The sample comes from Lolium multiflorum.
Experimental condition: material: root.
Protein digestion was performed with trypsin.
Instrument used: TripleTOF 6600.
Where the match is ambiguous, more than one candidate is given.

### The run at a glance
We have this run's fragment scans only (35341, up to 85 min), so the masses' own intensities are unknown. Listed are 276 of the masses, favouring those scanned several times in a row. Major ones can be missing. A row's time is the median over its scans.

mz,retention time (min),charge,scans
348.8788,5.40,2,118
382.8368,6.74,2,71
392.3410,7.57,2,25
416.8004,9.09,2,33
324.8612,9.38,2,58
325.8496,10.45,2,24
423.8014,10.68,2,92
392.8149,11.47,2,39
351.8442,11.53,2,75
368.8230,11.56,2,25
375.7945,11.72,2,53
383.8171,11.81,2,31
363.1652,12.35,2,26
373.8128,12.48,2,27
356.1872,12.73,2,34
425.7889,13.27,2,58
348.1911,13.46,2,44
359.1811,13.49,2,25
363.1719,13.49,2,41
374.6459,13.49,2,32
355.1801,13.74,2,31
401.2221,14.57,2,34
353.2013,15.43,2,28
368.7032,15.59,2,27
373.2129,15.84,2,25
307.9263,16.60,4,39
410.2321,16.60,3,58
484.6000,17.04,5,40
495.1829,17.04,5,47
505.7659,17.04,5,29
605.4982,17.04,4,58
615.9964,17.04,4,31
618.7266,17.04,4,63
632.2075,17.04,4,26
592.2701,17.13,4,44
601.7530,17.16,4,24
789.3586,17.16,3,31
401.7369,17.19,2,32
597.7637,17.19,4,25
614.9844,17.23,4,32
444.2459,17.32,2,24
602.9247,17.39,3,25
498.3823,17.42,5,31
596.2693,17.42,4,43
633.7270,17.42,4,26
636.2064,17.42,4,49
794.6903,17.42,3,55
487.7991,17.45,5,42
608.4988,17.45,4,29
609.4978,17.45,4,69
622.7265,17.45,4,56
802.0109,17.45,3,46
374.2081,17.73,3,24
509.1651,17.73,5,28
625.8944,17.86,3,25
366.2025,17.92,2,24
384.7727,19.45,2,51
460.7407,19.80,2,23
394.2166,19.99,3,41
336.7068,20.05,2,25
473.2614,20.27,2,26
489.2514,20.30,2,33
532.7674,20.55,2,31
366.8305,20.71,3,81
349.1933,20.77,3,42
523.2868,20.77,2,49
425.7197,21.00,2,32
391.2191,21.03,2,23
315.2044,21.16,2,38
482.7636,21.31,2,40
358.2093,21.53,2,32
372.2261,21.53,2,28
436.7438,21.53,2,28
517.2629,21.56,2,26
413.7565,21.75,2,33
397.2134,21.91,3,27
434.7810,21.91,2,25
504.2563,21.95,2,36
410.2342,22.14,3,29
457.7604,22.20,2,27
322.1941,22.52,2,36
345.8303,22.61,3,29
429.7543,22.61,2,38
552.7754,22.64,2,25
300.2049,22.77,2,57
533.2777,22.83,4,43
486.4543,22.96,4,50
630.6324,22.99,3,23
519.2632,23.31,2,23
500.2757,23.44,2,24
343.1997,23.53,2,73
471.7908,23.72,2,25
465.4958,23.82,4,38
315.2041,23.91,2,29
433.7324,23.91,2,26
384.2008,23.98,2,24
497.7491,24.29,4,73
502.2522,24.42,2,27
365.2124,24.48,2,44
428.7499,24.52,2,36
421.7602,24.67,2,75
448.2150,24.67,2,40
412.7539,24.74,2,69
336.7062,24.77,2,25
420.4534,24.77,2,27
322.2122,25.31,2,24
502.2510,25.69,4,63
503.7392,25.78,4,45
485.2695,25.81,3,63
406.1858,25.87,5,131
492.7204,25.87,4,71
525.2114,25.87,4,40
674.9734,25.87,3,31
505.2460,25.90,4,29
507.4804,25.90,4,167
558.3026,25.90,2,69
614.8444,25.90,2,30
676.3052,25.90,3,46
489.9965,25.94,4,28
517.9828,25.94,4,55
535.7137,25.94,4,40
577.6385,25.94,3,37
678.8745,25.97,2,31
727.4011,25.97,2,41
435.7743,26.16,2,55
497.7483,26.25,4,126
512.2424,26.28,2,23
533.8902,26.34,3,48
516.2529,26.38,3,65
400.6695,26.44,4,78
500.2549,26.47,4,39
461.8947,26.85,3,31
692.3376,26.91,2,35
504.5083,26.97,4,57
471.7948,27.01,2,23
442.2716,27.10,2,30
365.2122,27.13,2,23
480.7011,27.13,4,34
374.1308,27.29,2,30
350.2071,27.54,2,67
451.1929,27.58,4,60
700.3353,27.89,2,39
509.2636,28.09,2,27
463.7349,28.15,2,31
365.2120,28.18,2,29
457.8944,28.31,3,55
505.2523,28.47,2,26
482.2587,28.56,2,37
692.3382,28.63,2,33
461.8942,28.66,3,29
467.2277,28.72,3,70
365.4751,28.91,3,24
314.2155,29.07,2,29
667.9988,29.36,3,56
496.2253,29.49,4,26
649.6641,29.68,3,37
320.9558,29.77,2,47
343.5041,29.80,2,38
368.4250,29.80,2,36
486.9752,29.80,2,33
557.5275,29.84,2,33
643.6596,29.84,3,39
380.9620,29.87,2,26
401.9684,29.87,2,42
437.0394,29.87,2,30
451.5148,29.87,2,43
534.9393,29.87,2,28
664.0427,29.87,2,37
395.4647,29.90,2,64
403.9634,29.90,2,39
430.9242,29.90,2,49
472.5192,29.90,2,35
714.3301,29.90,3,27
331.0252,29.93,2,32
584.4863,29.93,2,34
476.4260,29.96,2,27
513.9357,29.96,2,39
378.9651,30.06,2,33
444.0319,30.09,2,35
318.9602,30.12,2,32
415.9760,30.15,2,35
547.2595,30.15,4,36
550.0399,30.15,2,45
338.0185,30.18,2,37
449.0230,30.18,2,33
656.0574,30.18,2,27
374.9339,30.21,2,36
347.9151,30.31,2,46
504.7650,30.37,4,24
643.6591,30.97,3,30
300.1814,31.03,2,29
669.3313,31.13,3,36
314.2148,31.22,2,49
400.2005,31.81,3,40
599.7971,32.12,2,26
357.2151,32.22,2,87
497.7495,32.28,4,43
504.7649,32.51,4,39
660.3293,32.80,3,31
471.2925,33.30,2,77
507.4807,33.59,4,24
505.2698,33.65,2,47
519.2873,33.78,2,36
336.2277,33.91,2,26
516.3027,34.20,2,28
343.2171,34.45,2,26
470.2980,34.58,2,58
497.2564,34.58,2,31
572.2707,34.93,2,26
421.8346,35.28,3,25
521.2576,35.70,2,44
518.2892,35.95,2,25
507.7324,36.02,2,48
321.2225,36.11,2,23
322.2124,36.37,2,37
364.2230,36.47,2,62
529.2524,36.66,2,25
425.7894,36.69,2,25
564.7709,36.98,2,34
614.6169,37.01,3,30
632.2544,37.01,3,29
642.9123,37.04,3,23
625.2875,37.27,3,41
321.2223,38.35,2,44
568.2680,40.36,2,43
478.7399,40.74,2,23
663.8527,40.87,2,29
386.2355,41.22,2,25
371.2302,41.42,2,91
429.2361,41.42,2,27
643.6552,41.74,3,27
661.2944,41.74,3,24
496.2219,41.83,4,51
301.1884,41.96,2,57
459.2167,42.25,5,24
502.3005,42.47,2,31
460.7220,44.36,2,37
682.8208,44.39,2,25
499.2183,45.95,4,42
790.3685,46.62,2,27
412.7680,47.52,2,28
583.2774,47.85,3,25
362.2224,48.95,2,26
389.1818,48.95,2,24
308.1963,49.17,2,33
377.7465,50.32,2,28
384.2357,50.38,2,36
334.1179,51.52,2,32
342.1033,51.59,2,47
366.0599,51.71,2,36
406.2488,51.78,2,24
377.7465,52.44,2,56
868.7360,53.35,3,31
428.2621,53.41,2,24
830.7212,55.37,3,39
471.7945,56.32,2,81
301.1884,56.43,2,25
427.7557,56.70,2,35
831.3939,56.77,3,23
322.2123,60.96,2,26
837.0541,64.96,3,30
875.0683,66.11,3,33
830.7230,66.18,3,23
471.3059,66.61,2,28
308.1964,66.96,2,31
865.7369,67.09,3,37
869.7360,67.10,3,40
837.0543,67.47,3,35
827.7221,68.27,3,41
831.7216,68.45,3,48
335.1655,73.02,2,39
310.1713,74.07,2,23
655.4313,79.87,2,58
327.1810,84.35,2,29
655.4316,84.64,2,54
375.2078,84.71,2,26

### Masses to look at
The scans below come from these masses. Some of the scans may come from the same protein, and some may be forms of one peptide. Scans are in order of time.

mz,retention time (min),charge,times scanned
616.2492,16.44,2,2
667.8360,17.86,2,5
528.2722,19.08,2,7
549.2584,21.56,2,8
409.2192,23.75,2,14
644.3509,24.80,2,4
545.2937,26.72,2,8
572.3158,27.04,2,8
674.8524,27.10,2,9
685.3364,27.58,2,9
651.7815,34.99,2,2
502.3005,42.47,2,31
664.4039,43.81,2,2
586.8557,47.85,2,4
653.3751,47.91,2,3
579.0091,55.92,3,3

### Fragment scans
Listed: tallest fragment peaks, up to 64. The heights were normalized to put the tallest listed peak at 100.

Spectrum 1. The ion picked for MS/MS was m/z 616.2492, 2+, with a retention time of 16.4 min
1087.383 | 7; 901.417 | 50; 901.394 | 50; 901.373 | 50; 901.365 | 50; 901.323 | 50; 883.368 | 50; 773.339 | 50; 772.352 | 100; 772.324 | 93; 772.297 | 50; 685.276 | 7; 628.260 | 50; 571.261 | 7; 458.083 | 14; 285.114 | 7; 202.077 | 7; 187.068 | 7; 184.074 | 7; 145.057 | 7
Call: SGGEESGGGGFM(+31.99)K [85%]
From: Uncharacterized protein (QYE76_051397, A0AAD8SRT2)
Fragment ions:
- b2, 145.057
- b3-H2O, 184.074
- b3, 202.077
- y5, 571.261
- y6, 628.260
- y7, 685.276
- y8, 772.324
- y8 isotope, 773.339
- y9-H2O, 883.368
- y9, 901.373
- y11, 1087.383

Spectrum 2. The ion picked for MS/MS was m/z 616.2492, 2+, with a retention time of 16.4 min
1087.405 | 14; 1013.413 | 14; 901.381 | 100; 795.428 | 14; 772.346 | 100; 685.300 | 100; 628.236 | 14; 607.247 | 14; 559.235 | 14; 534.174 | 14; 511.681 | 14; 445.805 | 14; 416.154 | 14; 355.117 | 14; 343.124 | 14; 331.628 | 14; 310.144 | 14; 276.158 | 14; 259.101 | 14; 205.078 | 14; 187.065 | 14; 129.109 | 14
Call: SGGEESGGGGFM(+31.99)K [40%]
From: Uncharacterized protein (QYE76_051397, A0AAD8SRT2), if the peptide is right
Fragment ions:
- int SGGG, 259.101
- y2, 310.144
- p-H2O++, 607.247
- y7, 685.300
- y8, 772.346
- y9, 901.381
- y10-NH3, 1013.413
- y11, 1087.405

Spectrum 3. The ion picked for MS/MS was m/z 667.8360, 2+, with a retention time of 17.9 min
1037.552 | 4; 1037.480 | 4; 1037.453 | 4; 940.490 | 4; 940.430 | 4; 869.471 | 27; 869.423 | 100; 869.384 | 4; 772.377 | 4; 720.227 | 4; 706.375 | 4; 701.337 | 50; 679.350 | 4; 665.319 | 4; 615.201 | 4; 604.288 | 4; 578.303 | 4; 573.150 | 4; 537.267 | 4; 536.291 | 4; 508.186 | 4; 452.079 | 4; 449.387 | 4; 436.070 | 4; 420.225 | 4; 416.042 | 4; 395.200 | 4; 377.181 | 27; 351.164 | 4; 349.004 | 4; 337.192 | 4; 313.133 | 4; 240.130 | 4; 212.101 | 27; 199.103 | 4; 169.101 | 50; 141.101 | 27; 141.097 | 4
Call: EPAPAPAPAAEEGK [80%]
From: Uncharacterized protein (QYE76_051397, A0AAD8SRT2), if the peptide is right
Fragment ions:
- a2, 199.103
- int APA, 240.130
- y7++, 351.164
- b4-H2O, 377.181
- b4, 395.200
- int PAPAAE, 537.267
- y6, 604.288
- y7, 701.337
- y8, 772.377
- y9, 869.423
- y10, 940.490
- y11, 1037.552

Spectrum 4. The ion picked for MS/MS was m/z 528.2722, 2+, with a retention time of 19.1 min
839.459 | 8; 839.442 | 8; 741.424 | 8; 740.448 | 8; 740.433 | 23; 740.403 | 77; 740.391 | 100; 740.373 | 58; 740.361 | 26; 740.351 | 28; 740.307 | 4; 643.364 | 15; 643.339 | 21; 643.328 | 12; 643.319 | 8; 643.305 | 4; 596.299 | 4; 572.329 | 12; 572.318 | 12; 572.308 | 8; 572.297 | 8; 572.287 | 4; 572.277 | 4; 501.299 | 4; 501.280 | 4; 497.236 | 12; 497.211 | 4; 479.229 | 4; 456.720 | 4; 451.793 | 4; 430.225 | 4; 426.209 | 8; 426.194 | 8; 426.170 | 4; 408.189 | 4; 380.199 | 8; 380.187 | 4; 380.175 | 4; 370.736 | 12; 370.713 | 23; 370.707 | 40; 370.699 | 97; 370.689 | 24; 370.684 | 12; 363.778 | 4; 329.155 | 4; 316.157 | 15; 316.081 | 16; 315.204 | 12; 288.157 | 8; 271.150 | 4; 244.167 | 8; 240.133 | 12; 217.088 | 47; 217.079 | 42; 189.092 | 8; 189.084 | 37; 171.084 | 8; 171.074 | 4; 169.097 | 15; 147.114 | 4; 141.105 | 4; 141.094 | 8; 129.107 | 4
Call: TDVPAAADAPK [99%]
From: Uncharacterized protein (QYE76_051397, A0AAD8SRT2)
Fragment ions:
- y1, 147.114
- a2, 189.084
- b2, 217.079
- int PAA, 240.133
- y2, 244.167
- a3, 288.157
- y3, 315.204
- b3, 316.157
- y8++, 370.699
- int PAAAD, 426.194
- y4, 430.225
- int PAAADA, 497.236
- y5, 501.280
- y6, 572.308
- y7, 643.339
- y8, 740.391
- y9, 839.459

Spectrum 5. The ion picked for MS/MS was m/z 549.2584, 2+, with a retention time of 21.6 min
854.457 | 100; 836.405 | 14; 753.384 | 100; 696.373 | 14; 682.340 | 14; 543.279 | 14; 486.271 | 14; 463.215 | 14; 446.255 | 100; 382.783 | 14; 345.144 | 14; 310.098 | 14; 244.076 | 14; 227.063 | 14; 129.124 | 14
Call: DQTGSYLGEK [90%]
From: Uncharacterized protein (QYE76_016260, A0AAD8U7Z9)
Fragment ions:
- b2-NH3, 227.063
- b3, 345.144
- y4, 446.255
- y6, 696.373
- y7, 753.384
- y8-H2O, 836.405
- y8, 854.457

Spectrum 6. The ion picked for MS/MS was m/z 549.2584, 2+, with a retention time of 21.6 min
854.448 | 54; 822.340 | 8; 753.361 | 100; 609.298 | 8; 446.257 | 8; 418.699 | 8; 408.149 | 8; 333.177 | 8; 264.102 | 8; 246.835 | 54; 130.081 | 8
Call: DQTGSYLGEK [99%]
From: Uncharacterized protein (QYE76_016260, A0AAD8U7Z9)
Fragment ions:
- y1-NH3, 130.081
- y3, 333.177
- y8-H2O++, 418.699
- y4, 446.257
- y5, 609.298
- y7, 753.361
- b8, 822.340
- y8, 854.448

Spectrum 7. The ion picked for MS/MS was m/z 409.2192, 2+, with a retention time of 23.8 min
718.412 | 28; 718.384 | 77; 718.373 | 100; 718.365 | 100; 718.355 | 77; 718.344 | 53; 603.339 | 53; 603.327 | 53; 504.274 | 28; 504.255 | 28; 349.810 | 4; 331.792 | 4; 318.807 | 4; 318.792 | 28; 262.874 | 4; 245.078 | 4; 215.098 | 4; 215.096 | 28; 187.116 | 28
Call: VDVDELK [98%]
From: Thioredoxin domain-containing protein (QYE76_014813, A0AAD8X661)
Fragment ions:
- b2, 215.098
- y4, 504.274
- y5, 603.339
- y6, 718.365

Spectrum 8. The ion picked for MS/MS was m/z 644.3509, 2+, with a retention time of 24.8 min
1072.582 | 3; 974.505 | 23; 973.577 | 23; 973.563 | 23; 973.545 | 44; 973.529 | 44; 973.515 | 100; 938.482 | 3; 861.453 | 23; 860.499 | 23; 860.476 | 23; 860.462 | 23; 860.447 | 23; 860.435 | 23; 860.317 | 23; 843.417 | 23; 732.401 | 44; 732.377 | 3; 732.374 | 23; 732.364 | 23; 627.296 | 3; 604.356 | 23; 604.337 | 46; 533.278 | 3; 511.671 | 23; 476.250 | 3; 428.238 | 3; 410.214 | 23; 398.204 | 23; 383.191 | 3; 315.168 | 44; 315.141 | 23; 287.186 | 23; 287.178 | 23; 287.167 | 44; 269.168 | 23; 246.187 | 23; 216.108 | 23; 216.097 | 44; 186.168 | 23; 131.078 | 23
Call: TGGVLQQAGETVK [99%]
From: Uncharacterized protein (QYE76_016260, A0AAD8U7Z9)
Fragment ions:
- a2, 131.078
- b3, 216.097
- y2, 246.187
- a4, 287.167
- b4, 315.168
- b5, 428.238
- y5, 533.278
- y6, 604.337
- y7, 732.377
- y8-NH3, 843.417
- y8, 860.447
- y9, 973.529
- y10, 1072.582

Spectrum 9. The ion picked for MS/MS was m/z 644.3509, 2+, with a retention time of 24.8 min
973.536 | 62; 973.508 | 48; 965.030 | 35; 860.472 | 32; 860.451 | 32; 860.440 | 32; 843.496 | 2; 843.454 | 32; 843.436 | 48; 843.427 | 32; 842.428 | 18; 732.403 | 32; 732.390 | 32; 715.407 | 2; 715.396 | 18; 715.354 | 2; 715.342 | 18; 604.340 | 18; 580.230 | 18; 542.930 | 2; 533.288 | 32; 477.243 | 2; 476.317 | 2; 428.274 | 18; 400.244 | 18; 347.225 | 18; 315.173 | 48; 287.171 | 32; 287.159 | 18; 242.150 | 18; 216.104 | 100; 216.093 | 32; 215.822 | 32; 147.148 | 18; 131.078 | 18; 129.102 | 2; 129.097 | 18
Same precursor as scan 8 and at about the same time. Shared peaks include scan 8's b3, b4, y5, y6, y7, y8 and y9.
Call: TGGVLQQAGETVK [99%]
From: Uncharacterized protein (QYE76_016260, A0AAD8U7Z9)
Fragment ions:
- y1-H2O, 129.102
- a2, 131.078
- b3, 216.093
- a4, 287.171
- b4, 315.173
- y3, 347.225
- y5, 533.288
- y6, 604.340
- y7-NH3, 715.354
- y7, 732.390
- y8-H2O, 842.428
- y8-NH3, 843.427
- y8, 860.451
- y9, 973.536

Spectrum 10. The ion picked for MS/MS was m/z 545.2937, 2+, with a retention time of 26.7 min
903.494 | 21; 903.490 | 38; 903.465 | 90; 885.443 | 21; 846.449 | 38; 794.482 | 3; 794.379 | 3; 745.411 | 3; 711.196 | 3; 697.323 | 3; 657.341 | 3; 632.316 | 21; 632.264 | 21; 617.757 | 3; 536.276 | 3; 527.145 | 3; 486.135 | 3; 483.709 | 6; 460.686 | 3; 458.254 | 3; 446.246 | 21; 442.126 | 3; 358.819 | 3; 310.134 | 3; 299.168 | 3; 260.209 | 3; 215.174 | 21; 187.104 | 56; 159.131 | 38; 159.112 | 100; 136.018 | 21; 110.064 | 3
Call: SVGTLGEADLK [99%]
From: Phosphoglycerate kinase (QYE76_020791, A0AAD8VQB9)
Fragment ions:
- a2, 159.112
- b2, 187.104
- y4, 446.246
- b5, 458.254
- p-H2O++, 536.276
- y6, 632.316
- b8-H2O, 697.323
- y7, 745.411
- y8, 846.449
- y9-H2O, 885.443
- y9, 903.490

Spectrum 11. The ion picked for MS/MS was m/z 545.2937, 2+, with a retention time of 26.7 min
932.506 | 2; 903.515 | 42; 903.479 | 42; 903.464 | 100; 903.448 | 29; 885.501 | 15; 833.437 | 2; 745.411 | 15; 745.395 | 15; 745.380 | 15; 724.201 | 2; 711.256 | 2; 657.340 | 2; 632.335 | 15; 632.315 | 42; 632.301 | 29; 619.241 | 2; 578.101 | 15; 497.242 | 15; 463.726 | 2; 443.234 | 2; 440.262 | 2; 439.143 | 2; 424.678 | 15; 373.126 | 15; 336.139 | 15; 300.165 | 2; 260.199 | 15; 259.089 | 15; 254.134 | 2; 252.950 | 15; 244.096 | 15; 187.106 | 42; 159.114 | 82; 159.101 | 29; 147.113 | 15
Same precursor as scan 10 and at about the same time. Recurring here: scan 10's b2, y6, y7 and y9.
Call: SVGTLGEADLK [99%]
From: Phosphoglycerate kinase (QYE76_020791, A0AAD8VQB9)
Fragment ions:
- y1, 147.113
- a2, 159.114
- b2, 187.106
- y2, 260.199
- b5-H2O, 440.262
- y9-H2O++, 443.234
- y6, 632.315
- y7, 745.411
- y9, 903.479

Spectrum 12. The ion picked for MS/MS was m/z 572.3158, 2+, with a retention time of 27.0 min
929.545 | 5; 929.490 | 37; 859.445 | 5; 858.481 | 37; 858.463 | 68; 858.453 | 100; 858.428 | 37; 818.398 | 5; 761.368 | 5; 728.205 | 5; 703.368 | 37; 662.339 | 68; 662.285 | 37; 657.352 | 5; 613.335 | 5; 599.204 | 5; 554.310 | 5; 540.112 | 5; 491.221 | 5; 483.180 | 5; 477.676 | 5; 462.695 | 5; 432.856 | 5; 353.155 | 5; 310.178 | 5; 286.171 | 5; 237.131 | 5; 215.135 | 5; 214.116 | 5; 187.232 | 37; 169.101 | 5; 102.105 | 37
Call: TLAPVLGSEEK [90%]
From: Inhibitor I9 domain-containing protein (QYE76_014606, A0AAD8X8T4)
Fragment ions:
- b2, 215.135
- b3, 286.171
- y6, 662.339
- y8, 858.453
- y8 isotope, 859.445
- y9, 929.490

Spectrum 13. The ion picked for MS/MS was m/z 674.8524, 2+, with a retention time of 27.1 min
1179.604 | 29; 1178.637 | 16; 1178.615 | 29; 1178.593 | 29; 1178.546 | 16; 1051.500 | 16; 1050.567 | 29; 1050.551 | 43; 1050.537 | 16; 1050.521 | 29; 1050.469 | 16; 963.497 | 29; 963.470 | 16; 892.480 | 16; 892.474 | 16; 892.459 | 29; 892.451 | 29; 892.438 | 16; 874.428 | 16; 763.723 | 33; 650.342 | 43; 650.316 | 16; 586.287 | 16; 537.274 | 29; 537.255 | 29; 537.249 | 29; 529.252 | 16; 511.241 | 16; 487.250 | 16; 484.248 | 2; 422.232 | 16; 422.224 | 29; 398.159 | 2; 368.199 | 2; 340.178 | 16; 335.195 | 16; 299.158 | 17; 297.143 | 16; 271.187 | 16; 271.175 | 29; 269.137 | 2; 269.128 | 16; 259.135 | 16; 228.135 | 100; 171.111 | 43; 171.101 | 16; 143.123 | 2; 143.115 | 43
Call: VAGASAEILDSTSK [99%]
From: Uncharacterized protein (QYE76_051397, A0AAD8SRT2)
Fragment ions:
- a2, 143.115
- b2, 171.111
- b3, 228.135
- y3, 335.195
- b5-H2O, 368.199
- y4, 422.224
- y5, 537.249
- b7, 586.287
- y6, 650.342
- y8-H2O, 874.428
- y8, 892.459
- y9, 963.497
- y10, 1050.537
- y12, 1178.593
- y12 isotope, 1179.604

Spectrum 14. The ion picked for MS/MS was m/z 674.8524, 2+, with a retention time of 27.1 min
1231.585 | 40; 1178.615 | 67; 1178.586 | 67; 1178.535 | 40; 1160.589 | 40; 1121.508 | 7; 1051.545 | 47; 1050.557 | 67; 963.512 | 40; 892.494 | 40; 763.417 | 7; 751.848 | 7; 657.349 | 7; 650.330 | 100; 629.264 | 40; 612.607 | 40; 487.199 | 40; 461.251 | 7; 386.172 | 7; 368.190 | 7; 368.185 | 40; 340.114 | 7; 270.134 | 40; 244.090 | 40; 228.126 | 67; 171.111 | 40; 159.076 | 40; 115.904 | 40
The same precursor as scan 13 and at about the same time. Shared peaks include scan 13's b2, y6, y9, y10 and y12.
Call: VAGASAEILDSTSK [99%]
From: Uncharacterized protein (QYE76_051397, A0AAD8SRT2)
Fragment ions:
- int AS, 159.076
- b2, 171.111
- b3, 228.126
- b5-H2O, 368.190
- y6, 650.330
- y7, 763.417
- y8, 892.494
- y9, 963.512
- y10, 1050.557
- y10 isotope, 1051.545
- y12-H2O, 1160.589
- y12, 1178.586
- y13-H2O, 1231.585

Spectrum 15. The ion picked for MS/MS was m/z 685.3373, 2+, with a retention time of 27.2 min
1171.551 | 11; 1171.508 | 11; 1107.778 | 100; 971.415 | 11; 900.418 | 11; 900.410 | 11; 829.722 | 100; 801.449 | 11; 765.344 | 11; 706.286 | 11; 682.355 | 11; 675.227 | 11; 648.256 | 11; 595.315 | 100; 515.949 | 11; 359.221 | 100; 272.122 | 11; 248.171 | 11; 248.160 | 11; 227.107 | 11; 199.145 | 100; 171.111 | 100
Call: VVAEAAM(+15.99)SAFETK [99%]
From: Uncharacterized protein (QYE76_051397, A0AAD8SRT2)
Fragment ions:
- b2, 199.145
- y2, 248.160
- int AEA, 272.122
- y5, 595.315
- y6, 682.355
- y8, 900.410
- y9, 971.415
- y11, 1171.551

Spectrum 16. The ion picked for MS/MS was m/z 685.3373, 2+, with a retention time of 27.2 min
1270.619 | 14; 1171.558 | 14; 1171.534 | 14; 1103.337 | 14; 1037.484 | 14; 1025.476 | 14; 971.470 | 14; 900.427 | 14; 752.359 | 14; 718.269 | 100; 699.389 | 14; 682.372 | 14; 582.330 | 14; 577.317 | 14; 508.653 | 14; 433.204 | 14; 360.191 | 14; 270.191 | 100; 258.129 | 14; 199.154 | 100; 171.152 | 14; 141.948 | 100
Call: VVAEAAM(+15.99)SAFETK [90%]
From: Uncharacterized protein (QYE76_051397, A0AAD8SRT2)
Fragment ions:
- a2, 171.152
- b3, 270.191
- y3-NH3, 360.191
- y5-H2O, 577.317
- y8, 900.427
- y9, 971.470
- y11, 1171.534
- y12, 1270.619

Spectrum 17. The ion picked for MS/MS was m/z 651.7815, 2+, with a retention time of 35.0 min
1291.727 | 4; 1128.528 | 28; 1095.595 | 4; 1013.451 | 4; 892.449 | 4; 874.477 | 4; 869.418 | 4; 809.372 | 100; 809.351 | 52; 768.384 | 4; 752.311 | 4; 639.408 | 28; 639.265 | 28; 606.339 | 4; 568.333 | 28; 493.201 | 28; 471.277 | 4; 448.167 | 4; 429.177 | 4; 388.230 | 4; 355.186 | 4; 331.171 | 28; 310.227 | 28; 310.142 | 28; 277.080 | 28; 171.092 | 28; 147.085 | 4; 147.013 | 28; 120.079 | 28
Call: SSDGFGLDDVM(+31.99)K [40%]
From: Uncharacterized protein (QYE76_051397, A0AAD8SRT2), if the peptide is right
Fragment ions:
- immonium F, 120.079
- y2, 310.142
- y5, 639.265
- y7, 809.372
- y9, 1013.451

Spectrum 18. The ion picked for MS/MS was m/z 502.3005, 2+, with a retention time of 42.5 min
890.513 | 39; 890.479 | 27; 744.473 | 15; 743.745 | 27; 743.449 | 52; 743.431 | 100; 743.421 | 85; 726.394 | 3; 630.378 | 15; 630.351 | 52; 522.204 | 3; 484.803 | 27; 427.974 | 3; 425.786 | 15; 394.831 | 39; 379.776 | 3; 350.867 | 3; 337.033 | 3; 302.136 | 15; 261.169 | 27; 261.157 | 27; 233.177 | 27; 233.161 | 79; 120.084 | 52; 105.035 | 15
Call: IFLENVIR [85%]
From: Histone H4 (QYE76_020486, A0AAD8R8K0)
Fragment ions:
- a2, 233.161
- b2, 261.157
- y5, 630.351
- y6-NH3, 726.394
- y6, 743.449
- y7, 890.513

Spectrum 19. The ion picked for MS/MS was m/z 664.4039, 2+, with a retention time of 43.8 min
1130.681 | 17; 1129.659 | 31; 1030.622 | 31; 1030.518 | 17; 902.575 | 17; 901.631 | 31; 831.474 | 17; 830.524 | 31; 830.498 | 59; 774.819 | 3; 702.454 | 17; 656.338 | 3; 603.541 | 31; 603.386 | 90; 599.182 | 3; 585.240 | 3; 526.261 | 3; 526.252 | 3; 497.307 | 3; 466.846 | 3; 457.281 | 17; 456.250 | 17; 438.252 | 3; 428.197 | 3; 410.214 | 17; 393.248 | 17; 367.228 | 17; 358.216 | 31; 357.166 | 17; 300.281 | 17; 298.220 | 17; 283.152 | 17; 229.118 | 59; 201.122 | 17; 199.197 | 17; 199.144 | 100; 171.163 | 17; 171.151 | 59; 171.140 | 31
Call: VVVEAGAVPIFVK [99%]
From: Importin subunit alpha (QYE76_009936, A0AAD8TVZ6)
Fragment ions:
- a2, 171.151
- b2, 199.144
- int VE-CO, 201.122
- int VE, 229.118
- b3, 298.220
- int PIF, 358.216
- y3, 393.248
- int VPIF, 457.281
- y5, 603.386
- y6, 702.454
- y8, 830.524
- y11, 1129.659

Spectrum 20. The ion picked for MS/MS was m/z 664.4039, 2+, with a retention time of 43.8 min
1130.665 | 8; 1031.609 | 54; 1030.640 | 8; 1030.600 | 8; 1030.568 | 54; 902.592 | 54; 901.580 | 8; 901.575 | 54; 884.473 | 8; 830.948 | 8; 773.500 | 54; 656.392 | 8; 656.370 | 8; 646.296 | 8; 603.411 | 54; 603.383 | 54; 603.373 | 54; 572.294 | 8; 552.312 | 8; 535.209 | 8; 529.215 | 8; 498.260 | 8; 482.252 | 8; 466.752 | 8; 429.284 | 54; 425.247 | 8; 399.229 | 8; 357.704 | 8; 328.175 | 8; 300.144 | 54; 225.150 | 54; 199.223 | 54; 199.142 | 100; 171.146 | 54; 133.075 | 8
Call: VVVEAGAVPIFVK [90%]
From: Importin subunit alpha (QYE76_009936, A0AAD8TVZ6)
Fragment ions:
- a2, 171.146
- b2, 199.142
- int VVEA, 399.229
- y5, 603.383
- y7, 773.500
- y9, 901.575
- y9 isotope, 902.592
- y10, 1030.600

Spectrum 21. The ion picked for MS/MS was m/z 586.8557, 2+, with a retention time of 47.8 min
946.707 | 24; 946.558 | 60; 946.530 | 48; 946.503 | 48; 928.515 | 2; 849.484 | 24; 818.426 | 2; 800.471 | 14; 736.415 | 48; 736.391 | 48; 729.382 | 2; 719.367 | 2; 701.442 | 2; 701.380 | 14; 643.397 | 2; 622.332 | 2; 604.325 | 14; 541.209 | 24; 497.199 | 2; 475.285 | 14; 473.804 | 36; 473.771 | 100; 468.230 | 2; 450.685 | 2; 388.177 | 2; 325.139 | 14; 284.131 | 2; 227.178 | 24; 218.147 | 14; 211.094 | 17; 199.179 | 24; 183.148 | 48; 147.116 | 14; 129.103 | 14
Call: LLPINFSGLAK [99%]
From: Pyruvate kinase (QYE76_003144, A0AAD8RPL5)
Fragment ions:
- y1-H2O, 129.103
- y1, 147.116
- a2, 199.179
- y2, 218.147
- b2, 227.178
- y9++, 473.771
- y5, 475.285
- y6-H2O, 604.325
- y6, 622.332
- y7-NH3, 719.367
- y7, 736.391
- y8, 849.484
- y9-H2O, 928.515
- y9, 946.530

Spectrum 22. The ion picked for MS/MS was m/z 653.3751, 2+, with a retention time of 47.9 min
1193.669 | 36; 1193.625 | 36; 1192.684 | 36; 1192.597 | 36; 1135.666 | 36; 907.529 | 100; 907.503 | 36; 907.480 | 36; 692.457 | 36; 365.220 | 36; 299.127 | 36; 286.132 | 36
Call: LGDLSQTLIFAK [99%]
From: Pyruvate kinase (QYE76_003144, A0AAD8RPL5)
Fragment ions:
- b3, 286.132
- y3, 365.220
- y6, 692.457
- y8, 907.529
- y10, 1135.666
- y11, 1192.684
- y11 isotope, 1193.669

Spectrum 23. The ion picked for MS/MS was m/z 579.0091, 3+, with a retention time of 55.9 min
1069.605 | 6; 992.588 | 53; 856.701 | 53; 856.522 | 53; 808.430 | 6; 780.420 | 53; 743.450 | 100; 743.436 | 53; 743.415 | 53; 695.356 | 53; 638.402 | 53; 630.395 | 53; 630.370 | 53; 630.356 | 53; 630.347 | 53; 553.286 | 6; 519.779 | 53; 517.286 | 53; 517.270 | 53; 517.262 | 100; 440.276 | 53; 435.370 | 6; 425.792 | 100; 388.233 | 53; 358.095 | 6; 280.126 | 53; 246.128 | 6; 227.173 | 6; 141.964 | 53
Call: LAAALPEGGVLLLENVR [99%]
From: Phosphoglycerate kinase (QYE76_020791, A0AAD8VQB9)
Fragment ions:
- y3, 388.233
- b5, 440.276
- y4, 517.270
- y5, 630.356
- y6, 743.436
- b9, 780.420
- y7, 856.522
- b11, 992.588

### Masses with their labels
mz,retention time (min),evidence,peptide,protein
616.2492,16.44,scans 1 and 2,SGGEESGGGGFM(+31.99)K,Uncharacterized protein (A0AAD8SRT2)
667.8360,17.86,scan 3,EPAPAPAPAAEEGK (uncertain),"Uncharacterized protein (A0AAD8SRT2), if the peptide is right"
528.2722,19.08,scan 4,TDVPAAADAPK,Uncharacterized protein (A0AAD8SRT2)
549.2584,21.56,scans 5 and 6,DQTGSYLGEK,Uncharacterized protein (A0AAD8U7Z9)
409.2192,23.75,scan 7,VDVDELK,Thioredoxin domain-containing protein (A0AAD8X661)
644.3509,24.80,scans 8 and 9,TGGVLQQAGETVK,Uncharacterized protein (A0AAD8U7Z9)
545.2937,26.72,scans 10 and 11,SVGTLGEADLK,Phosphoglycerate kinase (A0AAD8VQB9)
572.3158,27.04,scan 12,TLAPVLGSEEK,Inhibitor I9 domain-containing protein (A0AAD8X8T4)
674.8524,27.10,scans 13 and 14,VAGASAEILDSTSK,Uncharacterized protein (A0AAD8SRT2)
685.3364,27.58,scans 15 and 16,VVAEAAM(+15.99)SAFETK,Uncharacterized protein (A0AAD8SRT2)
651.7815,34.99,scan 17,SSDGFGLDDVM(+31.99)K (only a guess),"Uncharacterized protein (A0AAD8SRT2), if the peptide is right"
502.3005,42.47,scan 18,IFLENVIR,Histone H4 (A0AAD8R8K0)
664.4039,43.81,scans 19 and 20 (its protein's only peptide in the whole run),VVVEAGAVPIFVK,Importin subunit alpha (A0AAD8TVZ6) (rests on one peptide)
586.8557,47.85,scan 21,LLPINFSGLAK,Pyruvate kinase (A0AAD8RPL5)
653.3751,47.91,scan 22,LGDLSQTLIFAK,Pyruvate kinase (A0AAD8RPL5)
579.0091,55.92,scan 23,LAAALPEGGVLLLENVR,Phosphoglycerate kinase (A0AAD8VQB9)

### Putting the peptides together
- Scans 1, 4, 13, 14, 15 and 16: 4 peptides of Uncharacterized protein (QYE76_051397, A0AAD8SRT2). These scans cover residues 17-29, 39-52, 85-95 and 139-151 of its 158 residues. Scans 2, 3 and 17 may belong here too.
- Scans 5, 6, 8 and 9: 2 peptides of Uncharacterized protein (QYE76_016260, A0AAD8U7Z9). These scans cover residues 112-121 and 158-170 of its 217 residues.
- Scans 10, 11 and 23: 2 peptides of Phosphoglycerate kinase (QYE76_020791, A0AAD8VQB9). These scans cover residues 54-64 and 154-170 of its 449 residues.
- Scans 21 and 22: 2 peptides of Pyruvate kinase (QYE76_003144, A0AAD8RPL5). These scans cover residues 130-140 and 245-256 of its 527 residues.